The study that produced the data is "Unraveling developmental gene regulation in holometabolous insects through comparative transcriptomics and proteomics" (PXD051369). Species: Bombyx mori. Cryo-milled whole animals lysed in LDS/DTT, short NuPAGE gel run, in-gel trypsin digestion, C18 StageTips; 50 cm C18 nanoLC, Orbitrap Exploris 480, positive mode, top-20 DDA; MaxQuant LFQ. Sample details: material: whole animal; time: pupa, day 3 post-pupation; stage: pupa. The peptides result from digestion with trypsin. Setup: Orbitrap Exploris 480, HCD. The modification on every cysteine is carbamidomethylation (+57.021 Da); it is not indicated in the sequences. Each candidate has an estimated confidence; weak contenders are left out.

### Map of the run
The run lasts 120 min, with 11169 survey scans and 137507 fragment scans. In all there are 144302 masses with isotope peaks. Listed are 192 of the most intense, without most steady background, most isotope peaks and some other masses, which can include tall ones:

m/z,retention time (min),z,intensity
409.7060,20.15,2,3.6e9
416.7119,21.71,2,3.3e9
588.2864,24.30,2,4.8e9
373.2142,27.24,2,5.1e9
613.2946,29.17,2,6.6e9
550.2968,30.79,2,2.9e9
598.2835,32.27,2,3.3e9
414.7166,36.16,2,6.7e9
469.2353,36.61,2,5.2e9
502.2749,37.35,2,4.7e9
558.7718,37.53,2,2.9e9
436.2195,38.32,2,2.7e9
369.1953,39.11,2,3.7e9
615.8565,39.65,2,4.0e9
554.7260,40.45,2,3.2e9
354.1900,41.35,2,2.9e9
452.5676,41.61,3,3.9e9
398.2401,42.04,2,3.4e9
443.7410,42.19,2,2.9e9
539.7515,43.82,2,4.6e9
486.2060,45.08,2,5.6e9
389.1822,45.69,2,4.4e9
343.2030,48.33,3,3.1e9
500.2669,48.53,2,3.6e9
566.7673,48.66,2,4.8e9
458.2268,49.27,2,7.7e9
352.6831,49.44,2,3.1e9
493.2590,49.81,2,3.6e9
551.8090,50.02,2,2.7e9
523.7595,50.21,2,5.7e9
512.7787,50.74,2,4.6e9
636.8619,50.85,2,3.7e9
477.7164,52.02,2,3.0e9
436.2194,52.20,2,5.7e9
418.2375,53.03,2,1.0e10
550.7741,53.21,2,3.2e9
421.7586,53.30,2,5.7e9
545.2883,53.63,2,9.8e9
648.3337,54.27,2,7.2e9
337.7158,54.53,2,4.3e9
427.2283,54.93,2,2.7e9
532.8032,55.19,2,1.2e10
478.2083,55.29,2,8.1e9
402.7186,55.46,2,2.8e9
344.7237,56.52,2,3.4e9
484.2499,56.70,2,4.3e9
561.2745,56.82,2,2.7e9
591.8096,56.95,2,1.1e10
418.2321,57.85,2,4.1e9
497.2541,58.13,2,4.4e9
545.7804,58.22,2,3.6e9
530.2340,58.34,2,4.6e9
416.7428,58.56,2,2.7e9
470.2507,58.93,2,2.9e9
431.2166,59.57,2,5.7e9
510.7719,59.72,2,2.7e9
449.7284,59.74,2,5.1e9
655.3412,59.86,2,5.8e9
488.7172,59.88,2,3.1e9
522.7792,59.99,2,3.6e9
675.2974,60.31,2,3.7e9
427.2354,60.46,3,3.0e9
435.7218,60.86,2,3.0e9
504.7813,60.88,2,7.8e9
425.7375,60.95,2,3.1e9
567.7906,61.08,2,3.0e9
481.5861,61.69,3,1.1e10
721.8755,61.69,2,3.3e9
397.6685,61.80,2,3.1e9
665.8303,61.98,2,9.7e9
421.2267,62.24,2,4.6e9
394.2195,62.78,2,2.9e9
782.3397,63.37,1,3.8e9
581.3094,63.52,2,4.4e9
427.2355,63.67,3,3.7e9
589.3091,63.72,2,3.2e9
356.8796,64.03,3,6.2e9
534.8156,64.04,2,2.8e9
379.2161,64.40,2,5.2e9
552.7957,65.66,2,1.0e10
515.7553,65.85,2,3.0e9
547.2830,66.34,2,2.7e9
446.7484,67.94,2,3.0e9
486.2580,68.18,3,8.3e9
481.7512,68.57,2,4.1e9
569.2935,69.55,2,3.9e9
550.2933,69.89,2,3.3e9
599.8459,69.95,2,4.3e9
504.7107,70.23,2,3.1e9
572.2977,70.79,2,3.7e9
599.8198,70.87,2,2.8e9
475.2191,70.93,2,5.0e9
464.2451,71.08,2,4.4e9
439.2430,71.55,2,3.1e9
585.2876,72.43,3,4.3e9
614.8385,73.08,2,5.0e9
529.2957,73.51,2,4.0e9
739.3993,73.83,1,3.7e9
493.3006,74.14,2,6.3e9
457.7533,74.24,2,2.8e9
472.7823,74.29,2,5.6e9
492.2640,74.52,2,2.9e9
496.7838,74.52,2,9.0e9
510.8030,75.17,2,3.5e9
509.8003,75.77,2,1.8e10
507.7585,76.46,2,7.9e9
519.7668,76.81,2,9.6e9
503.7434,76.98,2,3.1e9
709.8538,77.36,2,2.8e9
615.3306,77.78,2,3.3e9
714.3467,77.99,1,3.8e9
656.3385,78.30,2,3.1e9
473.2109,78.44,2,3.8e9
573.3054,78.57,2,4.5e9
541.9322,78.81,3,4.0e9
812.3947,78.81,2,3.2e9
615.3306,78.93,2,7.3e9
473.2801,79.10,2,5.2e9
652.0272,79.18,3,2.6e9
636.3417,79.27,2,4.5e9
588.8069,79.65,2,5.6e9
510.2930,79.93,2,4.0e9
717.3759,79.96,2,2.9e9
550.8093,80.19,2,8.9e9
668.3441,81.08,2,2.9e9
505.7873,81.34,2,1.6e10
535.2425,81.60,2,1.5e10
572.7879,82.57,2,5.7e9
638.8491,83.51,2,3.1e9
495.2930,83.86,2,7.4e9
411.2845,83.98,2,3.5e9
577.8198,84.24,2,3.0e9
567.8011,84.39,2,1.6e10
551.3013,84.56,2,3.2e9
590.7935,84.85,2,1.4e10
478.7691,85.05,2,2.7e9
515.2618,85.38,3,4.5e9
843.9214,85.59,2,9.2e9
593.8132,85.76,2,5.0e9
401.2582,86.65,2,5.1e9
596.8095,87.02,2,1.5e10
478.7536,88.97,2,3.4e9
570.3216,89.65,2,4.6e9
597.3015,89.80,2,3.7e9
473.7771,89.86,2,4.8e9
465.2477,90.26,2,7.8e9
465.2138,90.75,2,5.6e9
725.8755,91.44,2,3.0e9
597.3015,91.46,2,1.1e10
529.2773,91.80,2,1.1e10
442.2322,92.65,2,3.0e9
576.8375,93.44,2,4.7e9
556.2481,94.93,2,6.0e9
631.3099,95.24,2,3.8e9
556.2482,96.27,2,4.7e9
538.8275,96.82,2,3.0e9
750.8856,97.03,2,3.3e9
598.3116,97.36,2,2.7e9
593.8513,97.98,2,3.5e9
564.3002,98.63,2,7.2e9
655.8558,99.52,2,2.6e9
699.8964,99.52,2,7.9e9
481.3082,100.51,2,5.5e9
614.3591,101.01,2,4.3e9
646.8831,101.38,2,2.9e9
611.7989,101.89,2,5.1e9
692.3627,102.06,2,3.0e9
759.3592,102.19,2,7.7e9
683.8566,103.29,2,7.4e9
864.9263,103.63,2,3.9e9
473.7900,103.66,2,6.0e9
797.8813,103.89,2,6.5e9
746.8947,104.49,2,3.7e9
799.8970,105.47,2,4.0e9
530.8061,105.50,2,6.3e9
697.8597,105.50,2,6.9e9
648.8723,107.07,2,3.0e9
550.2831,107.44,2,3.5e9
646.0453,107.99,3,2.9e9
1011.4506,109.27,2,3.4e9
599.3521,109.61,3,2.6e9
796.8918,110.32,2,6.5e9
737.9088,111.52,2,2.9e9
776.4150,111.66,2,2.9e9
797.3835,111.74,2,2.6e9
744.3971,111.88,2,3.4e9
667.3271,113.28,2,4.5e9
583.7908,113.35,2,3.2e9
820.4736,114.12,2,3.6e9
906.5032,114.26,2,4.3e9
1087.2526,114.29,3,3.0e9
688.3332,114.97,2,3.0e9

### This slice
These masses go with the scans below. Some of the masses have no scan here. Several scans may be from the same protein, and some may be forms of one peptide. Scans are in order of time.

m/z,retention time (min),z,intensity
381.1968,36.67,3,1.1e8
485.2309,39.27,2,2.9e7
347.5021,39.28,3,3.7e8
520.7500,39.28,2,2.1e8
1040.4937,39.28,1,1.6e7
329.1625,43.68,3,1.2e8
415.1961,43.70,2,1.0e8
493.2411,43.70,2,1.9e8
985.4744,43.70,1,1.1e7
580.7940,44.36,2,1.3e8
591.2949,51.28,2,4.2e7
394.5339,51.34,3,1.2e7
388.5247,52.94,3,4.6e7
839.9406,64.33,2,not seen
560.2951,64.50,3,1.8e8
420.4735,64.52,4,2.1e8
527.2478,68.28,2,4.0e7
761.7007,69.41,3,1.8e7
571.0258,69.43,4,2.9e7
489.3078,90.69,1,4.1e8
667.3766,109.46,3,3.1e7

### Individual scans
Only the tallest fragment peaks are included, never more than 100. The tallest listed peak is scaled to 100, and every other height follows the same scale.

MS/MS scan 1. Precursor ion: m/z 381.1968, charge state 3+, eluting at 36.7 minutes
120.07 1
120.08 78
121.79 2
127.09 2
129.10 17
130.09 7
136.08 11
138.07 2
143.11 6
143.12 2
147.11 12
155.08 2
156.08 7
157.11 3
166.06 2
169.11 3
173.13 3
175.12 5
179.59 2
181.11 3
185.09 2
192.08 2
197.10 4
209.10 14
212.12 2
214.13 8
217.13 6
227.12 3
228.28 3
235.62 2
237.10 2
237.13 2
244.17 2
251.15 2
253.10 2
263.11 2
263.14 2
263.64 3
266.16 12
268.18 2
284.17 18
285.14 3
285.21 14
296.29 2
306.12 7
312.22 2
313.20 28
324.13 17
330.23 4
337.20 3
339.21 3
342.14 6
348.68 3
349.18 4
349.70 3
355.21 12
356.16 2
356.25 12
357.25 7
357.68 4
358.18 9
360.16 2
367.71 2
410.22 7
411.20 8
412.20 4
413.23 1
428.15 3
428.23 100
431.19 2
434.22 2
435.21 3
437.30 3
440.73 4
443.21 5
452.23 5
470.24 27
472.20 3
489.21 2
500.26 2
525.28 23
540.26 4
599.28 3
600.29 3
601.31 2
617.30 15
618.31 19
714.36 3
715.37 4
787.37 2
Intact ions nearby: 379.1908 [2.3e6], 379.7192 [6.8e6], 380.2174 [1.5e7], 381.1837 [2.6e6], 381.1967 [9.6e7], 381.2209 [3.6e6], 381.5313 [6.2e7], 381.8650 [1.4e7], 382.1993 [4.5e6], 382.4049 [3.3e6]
Assigned peaks:
m/z 147.11: y1 +K
m/z 284.17: y2 +H
m/z 355.21: y3 +A
m/z 470.24: y4 +D
m/z 235.62: y4^2+
m/z 617.30: y5 +F
m/z 714.36: y6 +P
m/z 357.68: y6^2+
m/z 214.13: b2 +RG
m/z 313.20: b3 +V
m/z 428.23: b4 +D
m/z 525.28: b5 +P
m/z 263.14: b5^2+
m/z 787.37: b7 +FD
m/z 129.10: y1-H2O
m/z 130.09: y1-NH3
m/z 266.16: y2-H2O
m/z 337.20: y3-H2O
m/z 452.23: y4-H2O
m/z 348.68: y6-H2O^2+
m/z 197.10: b2-NH3
m/z 410.22: b4-H2O
m/z 411.20: b4-NH3
m/z 285.21: a3
m/z 181.11: AH-CO internal
m/z 209.10: AH internal
m/z 324.13: DAH internal
m/z 360.16: DPF internal
m/z 431.19: PFDA internal
m/z 120.08: Imm-F
Plausible peptides: {"RGVDPFDAHK": "99%"}

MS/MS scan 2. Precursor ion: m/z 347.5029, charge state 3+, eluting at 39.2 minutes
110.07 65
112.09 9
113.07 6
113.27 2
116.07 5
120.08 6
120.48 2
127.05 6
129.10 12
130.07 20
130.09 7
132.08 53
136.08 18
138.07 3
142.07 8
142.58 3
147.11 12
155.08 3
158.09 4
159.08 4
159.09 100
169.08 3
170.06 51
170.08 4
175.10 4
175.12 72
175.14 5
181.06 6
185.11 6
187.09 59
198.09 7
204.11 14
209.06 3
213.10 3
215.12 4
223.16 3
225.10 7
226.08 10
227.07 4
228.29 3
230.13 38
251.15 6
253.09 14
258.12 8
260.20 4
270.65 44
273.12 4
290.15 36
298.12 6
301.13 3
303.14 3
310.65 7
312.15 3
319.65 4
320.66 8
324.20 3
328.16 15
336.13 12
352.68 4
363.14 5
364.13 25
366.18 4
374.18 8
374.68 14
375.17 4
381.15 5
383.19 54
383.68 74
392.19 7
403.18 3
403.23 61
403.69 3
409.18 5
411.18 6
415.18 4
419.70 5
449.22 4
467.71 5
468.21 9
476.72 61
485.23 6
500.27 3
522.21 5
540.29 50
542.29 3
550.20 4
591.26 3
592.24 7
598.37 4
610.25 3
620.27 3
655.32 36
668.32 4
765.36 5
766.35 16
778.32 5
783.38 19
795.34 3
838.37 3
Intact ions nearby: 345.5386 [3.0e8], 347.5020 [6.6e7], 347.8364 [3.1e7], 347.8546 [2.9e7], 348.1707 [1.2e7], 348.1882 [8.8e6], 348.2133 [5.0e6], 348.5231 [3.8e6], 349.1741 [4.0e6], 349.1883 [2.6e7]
Assigned peaks:
m/z 175.12: y1 +R
m/z 290.15: y2 +D
m/z 403.23: y3 +L
m/z 540.29: y4 +H
m/z 270.65: y4^2+
m/z 655.32: y5 +D
m/z 328.16: y5^2+
m/z 783.38: y6 +Q
m/z 392.19: y6^2+
m/z 485.23: y7^2+ +W
m/z 258.12: b2 +AW
m/z 158.09: y1-NH3
m/z 273.12: y2-NH3
m/z 765.36: y6-H2O
m/z 766.35: y6-NH3
m/z 383.19: y6-H2O^2+
m/z 383.68: y6-NH3^2+
m/z 476.72: y7-NH3^2+
m/z 230.13: a2
m/z 223.16: HL-CO internal
m/z 225.10: DH-CO internal
m/z 251.15: HL internal
m/z 253.09: DH internal
m/z 366.18: DHL internal
m/z 381.15: QDH internal
m/z 110.07: Imm-H
m/z 112.09: Imm-R-NH3
m/z 159.09: Imm-W
Plausible peptides: {"AWQDHLDR": "99%"}

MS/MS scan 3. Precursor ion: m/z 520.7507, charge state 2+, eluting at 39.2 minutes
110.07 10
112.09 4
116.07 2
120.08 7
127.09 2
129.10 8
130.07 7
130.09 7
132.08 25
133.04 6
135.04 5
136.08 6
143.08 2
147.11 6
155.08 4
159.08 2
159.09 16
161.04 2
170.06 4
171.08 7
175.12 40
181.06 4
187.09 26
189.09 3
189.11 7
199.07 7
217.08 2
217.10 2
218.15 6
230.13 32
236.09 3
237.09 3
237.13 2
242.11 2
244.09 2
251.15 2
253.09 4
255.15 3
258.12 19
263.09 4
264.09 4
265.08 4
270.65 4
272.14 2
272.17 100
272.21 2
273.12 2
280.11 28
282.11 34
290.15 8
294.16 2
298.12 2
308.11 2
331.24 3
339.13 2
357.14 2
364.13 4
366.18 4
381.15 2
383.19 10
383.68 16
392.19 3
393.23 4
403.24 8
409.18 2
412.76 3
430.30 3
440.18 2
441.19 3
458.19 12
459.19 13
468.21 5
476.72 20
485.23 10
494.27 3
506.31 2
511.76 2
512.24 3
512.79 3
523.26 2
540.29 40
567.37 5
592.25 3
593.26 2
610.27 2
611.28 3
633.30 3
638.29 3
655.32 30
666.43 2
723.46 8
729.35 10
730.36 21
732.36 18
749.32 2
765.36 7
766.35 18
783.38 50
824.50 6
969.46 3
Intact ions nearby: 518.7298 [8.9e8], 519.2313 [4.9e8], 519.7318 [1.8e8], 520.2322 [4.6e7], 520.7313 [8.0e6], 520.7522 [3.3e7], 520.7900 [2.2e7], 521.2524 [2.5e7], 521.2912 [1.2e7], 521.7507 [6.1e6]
The same neutral mass as scan 2, at another charge and at about the same time. The peaks in common include that scan's y1, y2, y4, y4^2+, y5, y6, y6^2+ and y7^2+.
Assigned peaks:
m/z 175.12: y1 +R
m/z 290.15: y2 +D
m/z 540.29: y4 +HL
m/z 270.65: y4^2+
m/z 655.32: y5 +D
m/z 783.38: y6 +Q
m/z 392.19: y6^2+
m/z 969.46: y7 +W
m/z 485.23: y7^2+
m/z 258.12: b2 +AW
m/z 273.12: y2-NH3
m/z 523.26: y4-NH3
m/z 638.29: y5-NH3
m/z 765.36: y6-H2O
m/z 766.35: y6-NH3
m/z 383.19: y6-H2O^2+
m/z 383.68: y6-NH3^2+
m/z 476.72: y7-NH3^2+
m/z 230.13: a2
m/z 244.09: QD internal
m/z 251.15: HL internal
m/z 253.09: DH internal
m/z 366.18: DHL internal
m/z 381.15: QDH internal
m/z 110.07: Imm-H
m/z 112.09: Imm-R-NH3
m/z 159.09: Imm-W
Plausible peptides: {"AWQDHLDR": "99%"}

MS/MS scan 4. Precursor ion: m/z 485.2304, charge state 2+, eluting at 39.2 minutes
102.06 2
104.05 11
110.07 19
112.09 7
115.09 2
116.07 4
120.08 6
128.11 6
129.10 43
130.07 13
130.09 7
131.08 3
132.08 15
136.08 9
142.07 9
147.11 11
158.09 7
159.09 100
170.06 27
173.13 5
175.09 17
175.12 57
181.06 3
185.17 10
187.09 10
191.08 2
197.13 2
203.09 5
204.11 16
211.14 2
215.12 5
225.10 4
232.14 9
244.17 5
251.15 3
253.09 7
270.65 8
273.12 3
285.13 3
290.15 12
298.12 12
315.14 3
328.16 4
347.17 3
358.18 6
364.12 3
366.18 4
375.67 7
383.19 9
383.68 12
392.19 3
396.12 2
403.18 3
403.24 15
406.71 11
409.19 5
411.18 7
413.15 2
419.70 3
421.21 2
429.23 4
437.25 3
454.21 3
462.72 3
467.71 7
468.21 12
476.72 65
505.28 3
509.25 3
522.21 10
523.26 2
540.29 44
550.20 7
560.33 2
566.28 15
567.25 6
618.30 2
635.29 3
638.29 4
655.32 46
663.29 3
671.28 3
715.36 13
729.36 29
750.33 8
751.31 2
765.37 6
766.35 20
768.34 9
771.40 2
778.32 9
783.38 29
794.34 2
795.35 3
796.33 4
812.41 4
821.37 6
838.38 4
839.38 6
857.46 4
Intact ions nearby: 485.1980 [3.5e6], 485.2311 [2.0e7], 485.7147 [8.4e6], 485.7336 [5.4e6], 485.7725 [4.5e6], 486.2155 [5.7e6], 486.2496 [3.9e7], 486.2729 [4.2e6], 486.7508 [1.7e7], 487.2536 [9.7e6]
Compared with scan 3, this peptide measures about 71.04 Da lighter. The two peak together, so the shorter may have broken off the longer in the ion source. Recurring here: that scan's y1, y2, y4, y4^2+, y5, y6 and y6^2+.
Assigned peaks:
m/z 175.12: y1 +R
m/z 290.15: y2 +D
m/z 403.24: y3 +L
m/z 540.29: y4 +H
m/z 270.65: y4^2+
m/z 655.32: y5 +D
m/z 328.16: y5^2+
m/z 783.38: y6 +Q
m/z 392.19: y6^2+
m/z 315.14: b2 +WQ
m/z 795.35: b6
m/z 158.09: y1-NH3
m/z 273.12: y2-NH3
m/z 523.26: y4-NH3
m/z 638.29: y5-NH3
m/z 765.37: y6-H2O
m/z 766.35: y6-NH3
m/z 383.19: y6-H2O^2+
m/z 383.68: y6-NH3^2+
m/z 298.12: b2-NH3
m/z 413.15: b3-NH3
m/z 550.20: b4-NH3
m/z 663.29: b5-NH3
m/z 778.32: b6-NH3
m/z 476.72: parent-NH3^2+
m/z 225.10: DH-CO internal
m/z 251.15: HL internal
m/z 253.09: DH internal
m/z 366.18: DHL internal
m/z 110.07: Imm-H
m/z 112.09: Imm-R-NH3
m/z 159.09: Imm-W
Plausible peptides: {"WQDHLDR": "99%"}

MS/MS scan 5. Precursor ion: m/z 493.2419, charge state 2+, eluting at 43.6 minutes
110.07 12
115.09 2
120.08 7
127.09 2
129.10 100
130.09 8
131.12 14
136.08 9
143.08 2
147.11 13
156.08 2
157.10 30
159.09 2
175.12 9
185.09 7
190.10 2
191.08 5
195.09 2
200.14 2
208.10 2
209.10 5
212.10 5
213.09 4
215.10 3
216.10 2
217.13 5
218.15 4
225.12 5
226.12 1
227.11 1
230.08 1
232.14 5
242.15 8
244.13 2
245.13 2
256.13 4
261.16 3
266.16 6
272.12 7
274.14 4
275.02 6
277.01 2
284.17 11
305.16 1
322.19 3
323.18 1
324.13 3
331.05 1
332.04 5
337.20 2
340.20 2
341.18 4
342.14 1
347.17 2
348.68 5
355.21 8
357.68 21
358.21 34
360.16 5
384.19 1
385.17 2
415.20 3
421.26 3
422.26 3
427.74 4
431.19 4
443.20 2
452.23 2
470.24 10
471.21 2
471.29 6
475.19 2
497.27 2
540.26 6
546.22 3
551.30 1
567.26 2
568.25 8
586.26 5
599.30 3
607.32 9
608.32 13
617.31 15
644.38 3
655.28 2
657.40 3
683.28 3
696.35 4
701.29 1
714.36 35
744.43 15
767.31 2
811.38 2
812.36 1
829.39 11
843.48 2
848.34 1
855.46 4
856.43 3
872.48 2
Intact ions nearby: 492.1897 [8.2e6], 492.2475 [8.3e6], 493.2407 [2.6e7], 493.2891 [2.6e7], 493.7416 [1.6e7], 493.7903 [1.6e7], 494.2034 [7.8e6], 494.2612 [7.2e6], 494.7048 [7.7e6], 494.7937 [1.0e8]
Relative to scan 1, the neutral mass is about 156.10 Da lighter. The peaks in common include that scan's y1, y2, y3, y4, y5, y6 and y6^2+. Moved by the same mass: scan 1's b3 to 157.10 (b2 here), b4 to 272.12 (b3 here).
Assigned peaks:
m/z 147.11: y1 +K
m/z 284.17: y2 +H
m/z 355.21: y3 +A
m/z 470.24: y4 +D
m/z 617.31: y5 +F
m/z 714.36: y6 +P
m/z 357.68: y6^2+
m/z 829.39: y7 +D
m/z 415.20: y7^2+
m/z 157.10: b2 +GV
m/z 272.12: b3 +D
m/z 130.09: y1-NH3
m/z 266.16: y2-H2O
m/z 337.20: y3-H2O
m/z 452.23: y4-H2O
m/z 599.30: y5-H2O
m/z 696.35: y6-H2O
m/z 348.68: y6-H2O^2+
m/z 811.38: y7-H2O
m/z 812.36: y7-NH3
m/z 129.10: a2
m/z 244.13: a3
m/z 185.09: DP-CO internal
m/z 209.10: AH internal
m/z 213.09: DP internal
m/z 215.10: VD internal
m/z 217.13: PF-CO internal
m/z 245.13: PF internal
m/z 324.13: DAH internal
m/z 360.16: DPF internal
m/z 431.19: PFDA internal
m/z 475.19: DPFD internal
m/z 568.25: PFDAH internal
m/z 110.07: Imm-H
m/z 120.08: Imm-F
Plausible peptides: {"GVDPFDAHK": "99%"}
Probable second peptide in the scan: IQSSVLPNK, charge 2, m/z 493.29; its peaks: b2 242.15, y2 261.16, y3 358.21, y4 471.29, y6 657.40, y7 744.43, y8 872.48

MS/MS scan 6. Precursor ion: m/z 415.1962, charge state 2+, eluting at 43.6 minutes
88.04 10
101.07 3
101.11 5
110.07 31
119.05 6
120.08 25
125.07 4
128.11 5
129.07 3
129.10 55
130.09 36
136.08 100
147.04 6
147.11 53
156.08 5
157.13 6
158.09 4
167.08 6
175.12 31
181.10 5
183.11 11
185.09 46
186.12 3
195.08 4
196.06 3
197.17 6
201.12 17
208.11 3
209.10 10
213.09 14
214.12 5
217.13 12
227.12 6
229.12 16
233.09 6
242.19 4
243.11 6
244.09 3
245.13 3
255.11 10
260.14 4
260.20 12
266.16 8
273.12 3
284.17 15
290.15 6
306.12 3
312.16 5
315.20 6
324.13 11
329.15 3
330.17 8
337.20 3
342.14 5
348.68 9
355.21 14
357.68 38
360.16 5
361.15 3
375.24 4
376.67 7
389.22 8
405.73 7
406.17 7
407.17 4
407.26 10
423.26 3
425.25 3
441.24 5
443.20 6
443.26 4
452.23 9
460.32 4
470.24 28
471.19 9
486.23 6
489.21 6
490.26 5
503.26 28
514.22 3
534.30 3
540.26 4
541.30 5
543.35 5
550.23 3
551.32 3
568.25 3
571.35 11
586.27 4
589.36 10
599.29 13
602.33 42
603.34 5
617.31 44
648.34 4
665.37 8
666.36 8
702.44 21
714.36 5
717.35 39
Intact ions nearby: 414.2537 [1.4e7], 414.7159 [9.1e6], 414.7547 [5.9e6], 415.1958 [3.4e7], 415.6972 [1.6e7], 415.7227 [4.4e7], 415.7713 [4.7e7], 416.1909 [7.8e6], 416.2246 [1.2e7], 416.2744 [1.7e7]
Against scan 5, this peptide measures about 156.09 Da lighter. The two peak together, so the shorter may have broken off the longer in the ion source. Recurring here: that scan's y1, y2, y3, y4, y5, y6 and y6^2+.
Assigned peaks:
m/z 147.11: y1 +K
m/z 284.17: y2 +H
m/z 355.21: y3 +A
m/z 470.24: y4 +D
m/z 617.31: y5 +F
m/z 714.36: y6 +P
m/z 357.68: y6^2+
m/z 213.09: b2 +DP
m/z 360.16: b3 +F
m/z 342.14: b6^2+ +DAH
m/z 129.10: y1-H2O
m/z 130.09: y1-NH3
m/z 266.16: y2-H2O
m/z 337.20: y3-H2O
m/z 452.23: y4-H2O
m/z 599.29: y5-H2O
m/z 348.68: y6-H2O^2+
m/z 195.08: b2-H2O
m/z 88.04: a1
m/z 185.09: a2
m/z 324.13: DAH internal
m/z 568.25: PFDAH internal
m/z 101.11: Imm-K
m/z 110.07: Imm-H
m/z 120.08: Imm-F
Plausible peptides: {"DPFDAHK": "99%"}

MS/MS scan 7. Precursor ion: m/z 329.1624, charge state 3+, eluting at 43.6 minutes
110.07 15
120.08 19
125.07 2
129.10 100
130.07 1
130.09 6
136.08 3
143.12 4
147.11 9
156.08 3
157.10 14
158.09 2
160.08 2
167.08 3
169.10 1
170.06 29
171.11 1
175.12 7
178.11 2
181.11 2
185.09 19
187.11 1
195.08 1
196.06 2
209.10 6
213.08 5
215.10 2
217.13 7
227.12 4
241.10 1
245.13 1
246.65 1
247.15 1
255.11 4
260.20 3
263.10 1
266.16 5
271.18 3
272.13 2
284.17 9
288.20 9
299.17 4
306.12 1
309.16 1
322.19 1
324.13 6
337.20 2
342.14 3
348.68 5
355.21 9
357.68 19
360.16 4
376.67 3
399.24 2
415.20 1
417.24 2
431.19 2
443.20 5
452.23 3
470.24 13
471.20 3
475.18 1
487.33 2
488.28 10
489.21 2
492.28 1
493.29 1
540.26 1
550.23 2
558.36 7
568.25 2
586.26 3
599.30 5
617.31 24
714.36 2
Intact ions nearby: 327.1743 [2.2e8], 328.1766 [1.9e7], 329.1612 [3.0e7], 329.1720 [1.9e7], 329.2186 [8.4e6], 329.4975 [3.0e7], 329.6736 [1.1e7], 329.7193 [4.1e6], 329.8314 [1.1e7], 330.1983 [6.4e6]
Same neutral mass as scan 5, at another charge and at about the same time. The peaks in common include that scan's y1, y2, y3, y4, y5, y6, y6^2+ and y7^2+.
Assigned peaks:
m/z 147.11: y1 +K
m/z 284.17: y2 +H
m/z 355.21: y3 +A
m/z 178.11: y3^2+
m/z 470.24: y4 +D
m/z 617.31: y5 +F
m/z 309.16: y5^2+
m/z 714.36: y6 +P
m/z 357.68: y6^2+
m/z 415.20: y7^2+ +D
m/z 157.10: b2 +GV
m/z 272.13: b3 +D
m/z 130.09: y1-NH3
m/z 266.16: y2-H2O
m/z 337.20: y3-H2O
m/z 452.23: y4-H2O
m/z 599.30: y5-H2O
m/z 348.68: y6-H2O^2+
m/z 129.10: a2
m/z 181.11: AH-CO internal
m/z 187.11: VD-CO internal
m/z 209.10: AH internal
m/z 215.10: VD internal
m/z 217.13: PF-CO internal
m/z 245.13: PF internal
m/z 263.10: FD internal
m/z 324.13: DAH internal
m/z 360.16: DPF internal
m/z 431.19: PFDA internal
m/z 471.20: FDAH internal
m/z 475.18: DPFD internal
m/z 568.25: PFDAH internal
m/z 110.07: Imm-H
m/z 120.08: Imm-F
Plausible peptides: {"GVDPFDAHK": "99%"}

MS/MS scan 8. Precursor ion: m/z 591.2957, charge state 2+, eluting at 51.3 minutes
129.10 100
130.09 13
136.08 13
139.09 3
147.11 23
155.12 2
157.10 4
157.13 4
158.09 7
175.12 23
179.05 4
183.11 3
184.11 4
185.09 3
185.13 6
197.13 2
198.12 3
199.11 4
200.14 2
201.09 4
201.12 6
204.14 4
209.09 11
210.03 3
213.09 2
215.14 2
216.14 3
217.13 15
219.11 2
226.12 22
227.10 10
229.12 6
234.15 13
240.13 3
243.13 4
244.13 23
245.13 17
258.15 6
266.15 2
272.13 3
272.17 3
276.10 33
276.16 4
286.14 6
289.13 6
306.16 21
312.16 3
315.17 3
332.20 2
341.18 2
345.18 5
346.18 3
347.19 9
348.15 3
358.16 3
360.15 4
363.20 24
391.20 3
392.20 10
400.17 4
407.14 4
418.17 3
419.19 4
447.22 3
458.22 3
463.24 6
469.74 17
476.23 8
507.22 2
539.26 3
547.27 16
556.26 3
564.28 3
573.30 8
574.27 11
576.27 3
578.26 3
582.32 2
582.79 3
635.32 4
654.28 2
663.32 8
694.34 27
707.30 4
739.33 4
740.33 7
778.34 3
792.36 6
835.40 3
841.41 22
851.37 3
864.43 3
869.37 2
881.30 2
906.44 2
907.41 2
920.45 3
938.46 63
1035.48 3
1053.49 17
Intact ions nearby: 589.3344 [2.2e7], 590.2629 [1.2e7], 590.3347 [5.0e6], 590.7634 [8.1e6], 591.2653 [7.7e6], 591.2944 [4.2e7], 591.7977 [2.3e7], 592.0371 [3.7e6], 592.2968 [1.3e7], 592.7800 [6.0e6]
Assigned peaks:
m/z 147.11: y1 +K
m/z 276.16: y2 +E
m/z 347.19: y3 +A
m/z 476.23: y4 +E
m/z 547.27: y5 +A
m/z 694.34: y6 +F
m/z 841.41: y7 +F
m/z 938.46: y8 +P
m/z 469.74: y8^2+
m/z 1053.49: y9 +D
m/z 244.13: b2 +KD
m/z 341.18: b3 +P
m/z 635.32: b5 +FF
m/z 835.40: b7 +AE
m/z 906.44: b8 +A
m/z 1035.48: b9 +E
m/z 129.10: y1-H2O
m/z 130.09: y1-NH3
m/z 258.15: y2-H2O
m/z 458.22: y4-H2O
m/z 920.45: y8-H2O
m/z 226.12: b2-H2O
m/z 227.10: b2-NH3
m/z 216.14: a2
m/z 272.13: AEA internal
m/z 360.15: DPF internal
m/z 392.20: PFF internal
m/z 419.19: FAEA internal
m/z 463.24: PFFA internal
m/z 507.22: DPFF internal
m/z 663.32: PFFAEA internal
Plausible peptides: {"KDPFFAEAEK": "99%"}

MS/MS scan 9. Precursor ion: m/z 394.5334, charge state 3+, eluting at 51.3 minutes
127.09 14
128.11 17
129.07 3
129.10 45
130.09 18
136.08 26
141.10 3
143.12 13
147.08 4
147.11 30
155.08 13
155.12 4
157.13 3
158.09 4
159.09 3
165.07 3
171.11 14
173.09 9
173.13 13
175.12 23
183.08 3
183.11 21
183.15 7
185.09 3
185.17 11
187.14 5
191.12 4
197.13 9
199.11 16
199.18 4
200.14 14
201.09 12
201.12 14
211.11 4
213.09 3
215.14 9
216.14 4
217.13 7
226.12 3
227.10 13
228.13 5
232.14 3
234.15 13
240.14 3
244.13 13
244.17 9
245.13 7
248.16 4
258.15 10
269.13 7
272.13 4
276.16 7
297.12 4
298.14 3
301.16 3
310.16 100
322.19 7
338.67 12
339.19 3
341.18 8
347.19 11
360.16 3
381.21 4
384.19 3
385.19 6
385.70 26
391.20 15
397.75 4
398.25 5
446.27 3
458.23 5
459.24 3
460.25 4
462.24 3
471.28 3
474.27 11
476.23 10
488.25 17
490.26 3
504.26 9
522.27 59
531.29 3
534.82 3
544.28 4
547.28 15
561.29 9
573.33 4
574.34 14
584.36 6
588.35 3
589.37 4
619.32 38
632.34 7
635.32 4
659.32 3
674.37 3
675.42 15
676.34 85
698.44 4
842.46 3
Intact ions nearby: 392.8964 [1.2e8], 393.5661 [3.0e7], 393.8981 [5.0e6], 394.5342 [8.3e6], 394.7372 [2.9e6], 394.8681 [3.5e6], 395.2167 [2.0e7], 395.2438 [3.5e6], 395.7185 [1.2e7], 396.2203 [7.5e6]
The same neutral mass as scan 8, at another charge and at about the same time. Recurring here: scan 8's b2, b3, b5, y1, y2, y3, y4 and y5.
Assigned peaks:
m/z 147.11: y1 +K
m/z 276.16: y2 +E
m/z 347.19: y3 +A
m/z 476.23: y4 +E
m/z 547.28: y5 +A
m/z 244.13: b2 +KD
m/z 341.18: b3 +P
m/z 488.25: b4 +F
m/z 635.32: b5 +F
m/z 129.10: y1-H2O
m/z 130.09: y1-NH3
m/z 258.15: y2-H2O
m/z 458.23: y4-H2O
m/z 676.34: y6-H2O
m/z 338.67: y6-H2O^2+
m/z 226.12: b2-H2O
m/z 227.10: b2-NH3
m/z 216.14: a2
m/z 460.25: a4
m/z 272.13: AEA internal
m/z 360.16: DPF internal
Plausible peptides: {"KDPFFAEAEK": "99%"}

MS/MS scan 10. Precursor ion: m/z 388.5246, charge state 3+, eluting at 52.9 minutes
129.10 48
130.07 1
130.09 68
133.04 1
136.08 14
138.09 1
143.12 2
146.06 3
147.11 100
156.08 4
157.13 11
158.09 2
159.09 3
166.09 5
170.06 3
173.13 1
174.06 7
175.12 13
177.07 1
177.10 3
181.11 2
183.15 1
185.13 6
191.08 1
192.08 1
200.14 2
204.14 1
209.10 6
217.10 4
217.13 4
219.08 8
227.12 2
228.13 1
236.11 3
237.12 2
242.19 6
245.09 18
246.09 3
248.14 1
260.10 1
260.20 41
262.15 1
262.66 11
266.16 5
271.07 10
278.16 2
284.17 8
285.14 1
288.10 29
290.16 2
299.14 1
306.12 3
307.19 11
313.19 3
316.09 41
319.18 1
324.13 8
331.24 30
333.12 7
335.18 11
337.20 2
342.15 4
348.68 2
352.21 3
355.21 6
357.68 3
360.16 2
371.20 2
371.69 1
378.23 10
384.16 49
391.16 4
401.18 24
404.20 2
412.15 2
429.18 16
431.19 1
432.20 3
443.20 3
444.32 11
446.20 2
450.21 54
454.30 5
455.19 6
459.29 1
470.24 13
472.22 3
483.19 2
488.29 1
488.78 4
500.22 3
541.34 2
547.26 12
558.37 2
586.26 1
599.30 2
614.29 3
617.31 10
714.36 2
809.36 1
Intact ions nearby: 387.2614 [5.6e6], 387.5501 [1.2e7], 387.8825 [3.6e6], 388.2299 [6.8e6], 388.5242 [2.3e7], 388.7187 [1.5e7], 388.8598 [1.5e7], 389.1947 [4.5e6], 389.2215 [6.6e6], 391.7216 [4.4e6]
Assigned peaks: -
Plausible peptides: not identified

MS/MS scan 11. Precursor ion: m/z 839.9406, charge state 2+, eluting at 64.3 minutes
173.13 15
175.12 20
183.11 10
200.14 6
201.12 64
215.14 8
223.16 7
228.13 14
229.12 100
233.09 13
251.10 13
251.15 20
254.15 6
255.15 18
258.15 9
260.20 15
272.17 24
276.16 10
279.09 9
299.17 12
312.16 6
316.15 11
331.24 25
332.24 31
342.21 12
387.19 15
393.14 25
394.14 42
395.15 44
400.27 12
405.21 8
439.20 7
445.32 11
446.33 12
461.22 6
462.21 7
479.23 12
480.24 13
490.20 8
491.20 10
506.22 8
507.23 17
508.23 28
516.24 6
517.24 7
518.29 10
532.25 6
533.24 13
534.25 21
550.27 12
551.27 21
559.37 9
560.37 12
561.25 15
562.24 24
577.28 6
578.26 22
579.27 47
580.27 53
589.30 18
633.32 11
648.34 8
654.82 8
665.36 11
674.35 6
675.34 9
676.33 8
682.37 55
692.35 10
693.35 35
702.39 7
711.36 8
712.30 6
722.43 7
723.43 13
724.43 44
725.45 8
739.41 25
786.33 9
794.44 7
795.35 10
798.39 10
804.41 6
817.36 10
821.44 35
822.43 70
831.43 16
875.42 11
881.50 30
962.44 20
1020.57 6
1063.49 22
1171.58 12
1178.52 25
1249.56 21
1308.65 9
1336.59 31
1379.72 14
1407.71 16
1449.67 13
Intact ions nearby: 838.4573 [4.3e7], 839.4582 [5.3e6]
Assigned peaks:
m/z 175.12: y1 +R
m/z 272.17: y2 +P
m/z 881.50: y7
m/z 682.37: y10^2+ +YYR
m/z 201.12: b2 +SL
m/z 316.15: b3 +D
m/z 798.39: b6 +YYR
m/z 1171.58: b9 +PIY
m/z 1308.65: b10 +H
m/z 654.82: b10^2+
m/z 1407.71: b11 +V
m/z 255.15: y2-NH3
m/z 1020.57: y8-NH3
m/z 183.11: b2-H2O
m/z 173.13: a2
m/z 1379.72: a11
m/z 831.43: parent-NH3^2+
Plausible peptides: {"SLDYYRPIYHVPR": "99%"}

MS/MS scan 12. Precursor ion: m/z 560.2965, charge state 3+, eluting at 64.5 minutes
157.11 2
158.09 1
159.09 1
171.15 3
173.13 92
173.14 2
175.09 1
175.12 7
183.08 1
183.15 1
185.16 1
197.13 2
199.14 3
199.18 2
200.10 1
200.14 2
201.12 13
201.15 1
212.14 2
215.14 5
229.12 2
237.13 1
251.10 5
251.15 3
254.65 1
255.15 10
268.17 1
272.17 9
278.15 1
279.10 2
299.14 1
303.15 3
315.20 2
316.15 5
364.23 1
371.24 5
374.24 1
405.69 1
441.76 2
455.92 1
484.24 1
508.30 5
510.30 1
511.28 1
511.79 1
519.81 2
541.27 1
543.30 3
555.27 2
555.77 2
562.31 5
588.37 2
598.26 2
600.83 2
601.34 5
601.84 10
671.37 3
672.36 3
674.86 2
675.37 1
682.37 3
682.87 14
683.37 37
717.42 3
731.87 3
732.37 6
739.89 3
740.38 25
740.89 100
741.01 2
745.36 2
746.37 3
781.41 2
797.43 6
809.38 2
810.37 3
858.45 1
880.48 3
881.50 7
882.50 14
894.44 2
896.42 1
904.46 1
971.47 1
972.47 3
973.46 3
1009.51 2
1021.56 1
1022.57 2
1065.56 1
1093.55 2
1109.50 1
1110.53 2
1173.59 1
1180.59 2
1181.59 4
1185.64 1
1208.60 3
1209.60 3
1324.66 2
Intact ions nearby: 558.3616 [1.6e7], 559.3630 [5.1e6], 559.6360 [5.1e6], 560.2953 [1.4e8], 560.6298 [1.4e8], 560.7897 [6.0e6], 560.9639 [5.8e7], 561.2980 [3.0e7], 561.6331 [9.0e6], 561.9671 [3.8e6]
Same neutral mass as scan 11, in a different charge state and at about the same time. The peaks in common include that scan's b2, b3, y1, y2, y7 and y10^2+.
Assigned peaks:
m/z 175.12: y1 +R
m/z 272.17: y2 +P
m/z 371.24: y3 +V
m/z 508.30: y4 +H
m/z 254.65: y4^2+
m/z 671.37: y5 +Y
m/z 881.50: y7 +PI
m/z 600.83: y9^2+ +YR
m/z 682.37: y10^2+ +Y
m/z 739.89: y11^2+ +D
m/z 201.12: b2 +SL
m/z 316.15: b3 +D
m/z 157.11: y1-H2O
m/z 158.09: y1-NH3
m/z 255.15: y2-NH3
m/z 173.13: a2
m/z 598.26: DYYR internal
Plausible peptides: {"SLDYYRPIYHVPR": "99%"}

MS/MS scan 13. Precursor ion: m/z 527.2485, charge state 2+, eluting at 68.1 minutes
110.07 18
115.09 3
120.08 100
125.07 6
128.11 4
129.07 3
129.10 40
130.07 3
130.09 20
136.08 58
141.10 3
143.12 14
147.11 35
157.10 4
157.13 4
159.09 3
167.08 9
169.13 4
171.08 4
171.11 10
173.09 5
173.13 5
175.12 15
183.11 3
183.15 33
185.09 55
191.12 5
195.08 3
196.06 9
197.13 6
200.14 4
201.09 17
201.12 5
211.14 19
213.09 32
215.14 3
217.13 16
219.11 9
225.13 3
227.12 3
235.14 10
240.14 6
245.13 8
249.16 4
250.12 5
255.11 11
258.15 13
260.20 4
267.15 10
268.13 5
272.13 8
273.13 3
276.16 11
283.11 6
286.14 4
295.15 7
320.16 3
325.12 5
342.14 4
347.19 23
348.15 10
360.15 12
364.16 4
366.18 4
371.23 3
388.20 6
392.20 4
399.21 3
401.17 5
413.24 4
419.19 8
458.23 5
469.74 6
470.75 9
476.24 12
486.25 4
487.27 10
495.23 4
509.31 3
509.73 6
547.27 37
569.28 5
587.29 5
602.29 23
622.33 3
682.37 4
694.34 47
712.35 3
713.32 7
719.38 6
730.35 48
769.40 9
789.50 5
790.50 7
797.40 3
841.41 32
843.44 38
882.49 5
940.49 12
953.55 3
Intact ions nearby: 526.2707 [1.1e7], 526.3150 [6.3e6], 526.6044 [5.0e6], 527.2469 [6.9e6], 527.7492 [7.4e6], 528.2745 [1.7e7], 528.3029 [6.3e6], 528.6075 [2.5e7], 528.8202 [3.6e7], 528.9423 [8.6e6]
Compared with scan 8, the neutral mass is about 128.09 Da lighter. The peaks in common include scan 8's y1, y2, y3, y4, y5, y6, y7 and y8^2+. Moved by the same mass: that scan's b3 to 213.09 (b2 here).
Assigned peaks:
m/z 147.11: y1 +K
m/z 276.16: y2 +E
m/z 347.19: y3 +A
m/z 476.24: y4 +E
m/z 547.27: y5 +A
m/z 694.34: y6 +F
m/z 841.41: y7 +F
m/z 469.74: y8^2+ +P
m/z 213.09: b2 +DP
m/z 360.15: b3 +F
m/z 129.10: y1-H2O
m/z 130.09: y1-NH3
m/z 258.15: y2-H2O
m/z 458.23: y4-H2O
m/z 195.08: b2-H2O
m/z 342.14: b3-H2O
m/z 185.09: a2
m/z 272.13: AEA internal
m/z 348.15: FAE internal
m/z 366.18: FFA internal
m/z 392.20: PFF internal
m/z 401.17: AEAE internal
m/z 419.19: FAEA internal
m/z 120.08: Imm-F
Plausible peptides: {"DPFFAEAEK": "99%"}

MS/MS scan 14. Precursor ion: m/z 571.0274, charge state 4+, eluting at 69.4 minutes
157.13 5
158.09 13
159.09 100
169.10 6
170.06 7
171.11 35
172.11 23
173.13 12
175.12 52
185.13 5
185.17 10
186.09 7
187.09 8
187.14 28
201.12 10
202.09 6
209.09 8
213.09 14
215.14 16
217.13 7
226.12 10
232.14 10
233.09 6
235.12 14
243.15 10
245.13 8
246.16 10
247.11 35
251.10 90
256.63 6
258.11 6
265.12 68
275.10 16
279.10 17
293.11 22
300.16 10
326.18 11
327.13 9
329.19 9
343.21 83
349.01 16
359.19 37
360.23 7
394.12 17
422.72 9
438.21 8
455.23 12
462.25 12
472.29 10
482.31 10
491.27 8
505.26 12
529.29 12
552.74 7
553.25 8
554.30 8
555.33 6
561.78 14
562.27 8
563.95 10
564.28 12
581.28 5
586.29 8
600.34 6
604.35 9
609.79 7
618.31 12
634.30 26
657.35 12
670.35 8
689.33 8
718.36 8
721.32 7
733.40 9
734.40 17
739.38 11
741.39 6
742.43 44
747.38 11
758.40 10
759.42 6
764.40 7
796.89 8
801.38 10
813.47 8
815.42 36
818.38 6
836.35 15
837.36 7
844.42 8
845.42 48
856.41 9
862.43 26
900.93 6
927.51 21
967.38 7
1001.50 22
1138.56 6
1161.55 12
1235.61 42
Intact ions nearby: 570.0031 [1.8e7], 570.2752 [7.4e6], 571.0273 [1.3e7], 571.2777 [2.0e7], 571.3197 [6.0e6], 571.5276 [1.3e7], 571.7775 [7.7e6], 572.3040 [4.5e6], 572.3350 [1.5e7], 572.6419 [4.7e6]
Assigned peaks:
m/z 175.12: y1 +R
m/z 246.16: y2 +A
m/z 343.21: y3 +P
m/z 172.11: y3^2+
m/z 529.29: y4 +W
m/z 657.35: y6 +GA
m/z 758.40: y7 +T
m/z 815.42: y8 +G
m/z 1001.50: y9 +W
m/z 1138.56: y10 +H
m/z 1235.61: y11 +P
m/z 618.31: y11^2+
m/z 739.38: y13^2+ +NK
m/z 796.89: y14^2+ +D
m/z 845.42: y15^2+ +P
m/z 563.95: y15^3+
m/z 171.11: b2 +GI
m/z 300.16: b3 +E
m/z 158.09: y1-NH3
m/z 326.18: y3-NH3
m/z 256.63: y4-NH3^2+
m/z 900.93: y16-H2O^2+
m/z 327.13: PDN internal
m/z 455.23: PDNK internal
m/z 689.33: PDNKPH internal
m/z 159.09: Imm-W
m/z 564.28: y15^3+ 13C
Plausible peptides: {"GIEYEPDNKPHWGTGAWPAR": "99%"}

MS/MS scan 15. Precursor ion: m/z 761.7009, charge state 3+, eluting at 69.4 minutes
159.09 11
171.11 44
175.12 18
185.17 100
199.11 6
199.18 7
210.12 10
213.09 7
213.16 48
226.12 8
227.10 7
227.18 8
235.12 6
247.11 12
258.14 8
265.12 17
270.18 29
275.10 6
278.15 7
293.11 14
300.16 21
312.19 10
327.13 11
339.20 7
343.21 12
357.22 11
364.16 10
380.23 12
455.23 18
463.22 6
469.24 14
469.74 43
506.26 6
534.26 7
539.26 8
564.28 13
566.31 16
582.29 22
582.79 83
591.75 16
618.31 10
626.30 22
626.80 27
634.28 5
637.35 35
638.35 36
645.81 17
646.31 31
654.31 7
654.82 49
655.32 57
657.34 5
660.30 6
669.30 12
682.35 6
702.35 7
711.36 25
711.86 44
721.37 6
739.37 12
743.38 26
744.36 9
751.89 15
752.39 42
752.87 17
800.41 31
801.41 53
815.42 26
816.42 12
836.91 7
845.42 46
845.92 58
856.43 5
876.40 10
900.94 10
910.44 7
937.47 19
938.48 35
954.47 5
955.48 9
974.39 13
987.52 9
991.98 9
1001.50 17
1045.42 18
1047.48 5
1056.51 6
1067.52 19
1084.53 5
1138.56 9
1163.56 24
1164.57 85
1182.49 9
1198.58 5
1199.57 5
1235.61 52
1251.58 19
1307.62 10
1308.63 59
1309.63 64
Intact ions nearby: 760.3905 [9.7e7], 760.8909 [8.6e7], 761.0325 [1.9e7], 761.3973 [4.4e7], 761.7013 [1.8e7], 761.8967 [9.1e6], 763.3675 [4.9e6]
Assigned peaks:
m/z 175.12: y1 +R
m/z 343.21: y3 +PA
m/z 657.34: y6 +GAW
m/z 815.42: y8 +GT
m/z 1001.50: y9 +W
m/z 1138.56: y10 +H
m/z 1235.61: y11 +P
m/z 618.31: y11^2+
m/z 682.35: y12^2+ +K
m/z 739.37: y13^2+ +N
m/z 845.42: y15^2+ +PD
m/z 171.11: b2 +GI
m/z 300.16: b3 +E
m/z 463.22: b4 +Y
m/z 836.91: y15-NH3^2+
m/z 900.94: y16-H2O^2+
m/z 1047.48: y18-NH3^2+
m/z 159.09: Imm-W
m/z 845.92: y15^2+ 13C
Plausible peptides: {"GIEYEPDNKPHWGTGAWPAR as its M+2 isotope": "99%"}

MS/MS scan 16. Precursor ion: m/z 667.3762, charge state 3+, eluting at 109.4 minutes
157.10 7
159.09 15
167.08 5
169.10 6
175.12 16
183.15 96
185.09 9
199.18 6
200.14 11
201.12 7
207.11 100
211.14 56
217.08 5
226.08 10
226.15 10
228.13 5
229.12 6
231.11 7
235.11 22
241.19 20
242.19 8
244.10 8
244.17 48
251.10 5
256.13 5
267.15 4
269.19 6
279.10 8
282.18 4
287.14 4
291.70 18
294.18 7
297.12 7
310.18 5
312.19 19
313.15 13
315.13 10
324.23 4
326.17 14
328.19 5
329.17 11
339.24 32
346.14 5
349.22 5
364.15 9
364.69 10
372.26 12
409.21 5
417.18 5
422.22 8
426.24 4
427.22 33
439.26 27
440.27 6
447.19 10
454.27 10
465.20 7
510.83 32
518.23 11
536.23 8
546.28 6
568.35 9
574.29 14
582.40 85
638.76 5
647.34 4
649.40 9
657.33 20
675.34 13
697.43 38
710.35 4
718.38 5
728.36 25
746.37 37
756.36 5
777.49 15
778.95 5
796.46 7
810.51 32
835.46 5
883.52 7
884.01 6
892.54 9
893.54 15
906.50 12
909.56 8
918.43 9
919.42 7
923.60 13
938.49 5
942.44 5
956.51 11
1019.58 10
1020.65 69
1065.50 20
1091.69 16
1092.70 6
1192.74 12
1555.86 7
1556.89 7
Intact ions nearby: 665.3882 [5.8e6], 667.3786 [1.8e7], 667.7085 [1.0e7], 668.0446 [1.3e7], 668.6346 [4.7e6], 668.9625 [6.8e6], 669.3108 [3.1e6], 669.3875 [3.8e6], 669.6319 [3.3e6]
Assigned peaks:
m/z 244.17: y2 +PK
m/z 372.26: y3 +K
m/z 582.40: y5 +PL
m/z 291.70: y5^2+
m/z 697.43: y6 +D
m/z 349.22: y6^2+
m/z 810.51: y7 +I
m/z 923.60: y8 +L
m/z 1020.65: y9 +P
m/z 510.83: y9^2+
m/z 1091.69: y10 +A
m/z 1192.74: y11 +T
m/z 235.11: b2 +AY
m/z 226.15: y2-H2O
m/z 207.11: a2
m/z 282.18: APL internal
m/z 294.18: PIT-H2O internal
m/z 312.19: PIT internal
m/z 324.23: PLI internal
m/z 326.17: IDP internal
m/z 339.24: PLK internal
m/z 346.14: TDF-H2O internal
m/z 364.15: TDF internal
m/z 427.22: PITD internal
m/z 439.26: PLID internal
m/z 454.27: DPLK internal
m/z 465.20: TDFT internal
m/z 574.29: PITDF internal
m/z 675.34: PITDFT internal
Plausible peptides: {"AYPITDFTAPLIDPLKPK": "99%"}

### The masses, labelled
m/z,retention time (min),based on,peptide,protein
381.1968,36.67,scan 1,RGVDPFDAHK,Myofilin variant A (A0A8R2C6T2)
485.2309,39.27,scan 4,WQDHLDR,Myofilin variant A (A0A8R2C6T2)
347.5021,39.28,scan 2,AWQDHLDR,Myofilin variant A (A0A8R2C6T2)
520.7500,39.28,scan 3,AWQDHLDR,Myofilin variant A (A0A8R2C6T2)
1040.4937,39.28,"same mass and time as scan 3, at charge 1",AWQDHLDR,Myofilin variant A (A0A8R2C6T2)
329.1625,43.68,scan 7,GVDPFDAHK,Myofilin variant A (A0A8R2C6T2)
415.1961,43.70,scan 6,DPFDAHK,Myofilin variant A (A0A8R2C6T2)
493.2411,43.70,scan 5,GVDPFDAHK,Myofilin variant A (A0A8R2C6T2)
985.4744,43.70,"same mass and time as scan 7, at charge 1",GVDPFDAHK,Myofilin variant A (A0A8R2C6T2)
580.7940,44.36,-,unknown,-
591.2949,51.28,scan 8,KDPFFAEAEK,Myofilin variant A (A0A8R2C6T2)
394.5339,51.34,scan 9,KDPFFAEAEK,Myofilin variant A (A0A8R2C6T2)
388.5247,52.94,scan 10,unknown,-
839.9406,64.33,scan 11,SLDYYRPIYHVPR,Myofilin variant A (A0A8R2C6T2)
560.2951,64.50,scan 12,SLDYYRPIYHVPR,Myofilin variant A (A0A8R2C6T2)
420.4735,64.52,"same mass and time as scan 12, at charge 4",SLDYYRPIYHVPR,Myofilin variant A (A0A8R2C6T2)
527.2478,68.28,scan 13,DPFFAEAEK,Myofilin variant A (A0A8R2C6T2)
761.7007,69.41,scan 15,GIEYEPDNKPHWGTGAWPAR as its M+2 isotope,Myofilin variant A (A0A8R2C6T2)
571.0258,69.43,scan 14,GIEYEPDNKPHWGTGAWPAR,Myofilin variant A (A0A8R2C6T2)
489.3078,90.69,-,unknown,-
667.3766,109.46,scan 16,AYPITDFTAPLIDPLKPK,Myofilin variant A (A0A8R2C6T2)

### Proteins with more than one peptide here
- Scans 1, 2, 3, 4, 5, 6, 7, 8, 9, 11, 12, 13, 14, 15 and 16: 10 peptides of Myofilin variant A (778476, A0A8R2C6T2). These scans cover residues 103-115, 119-136, 156-173, 177-196 and 203-212 of its 326 residues.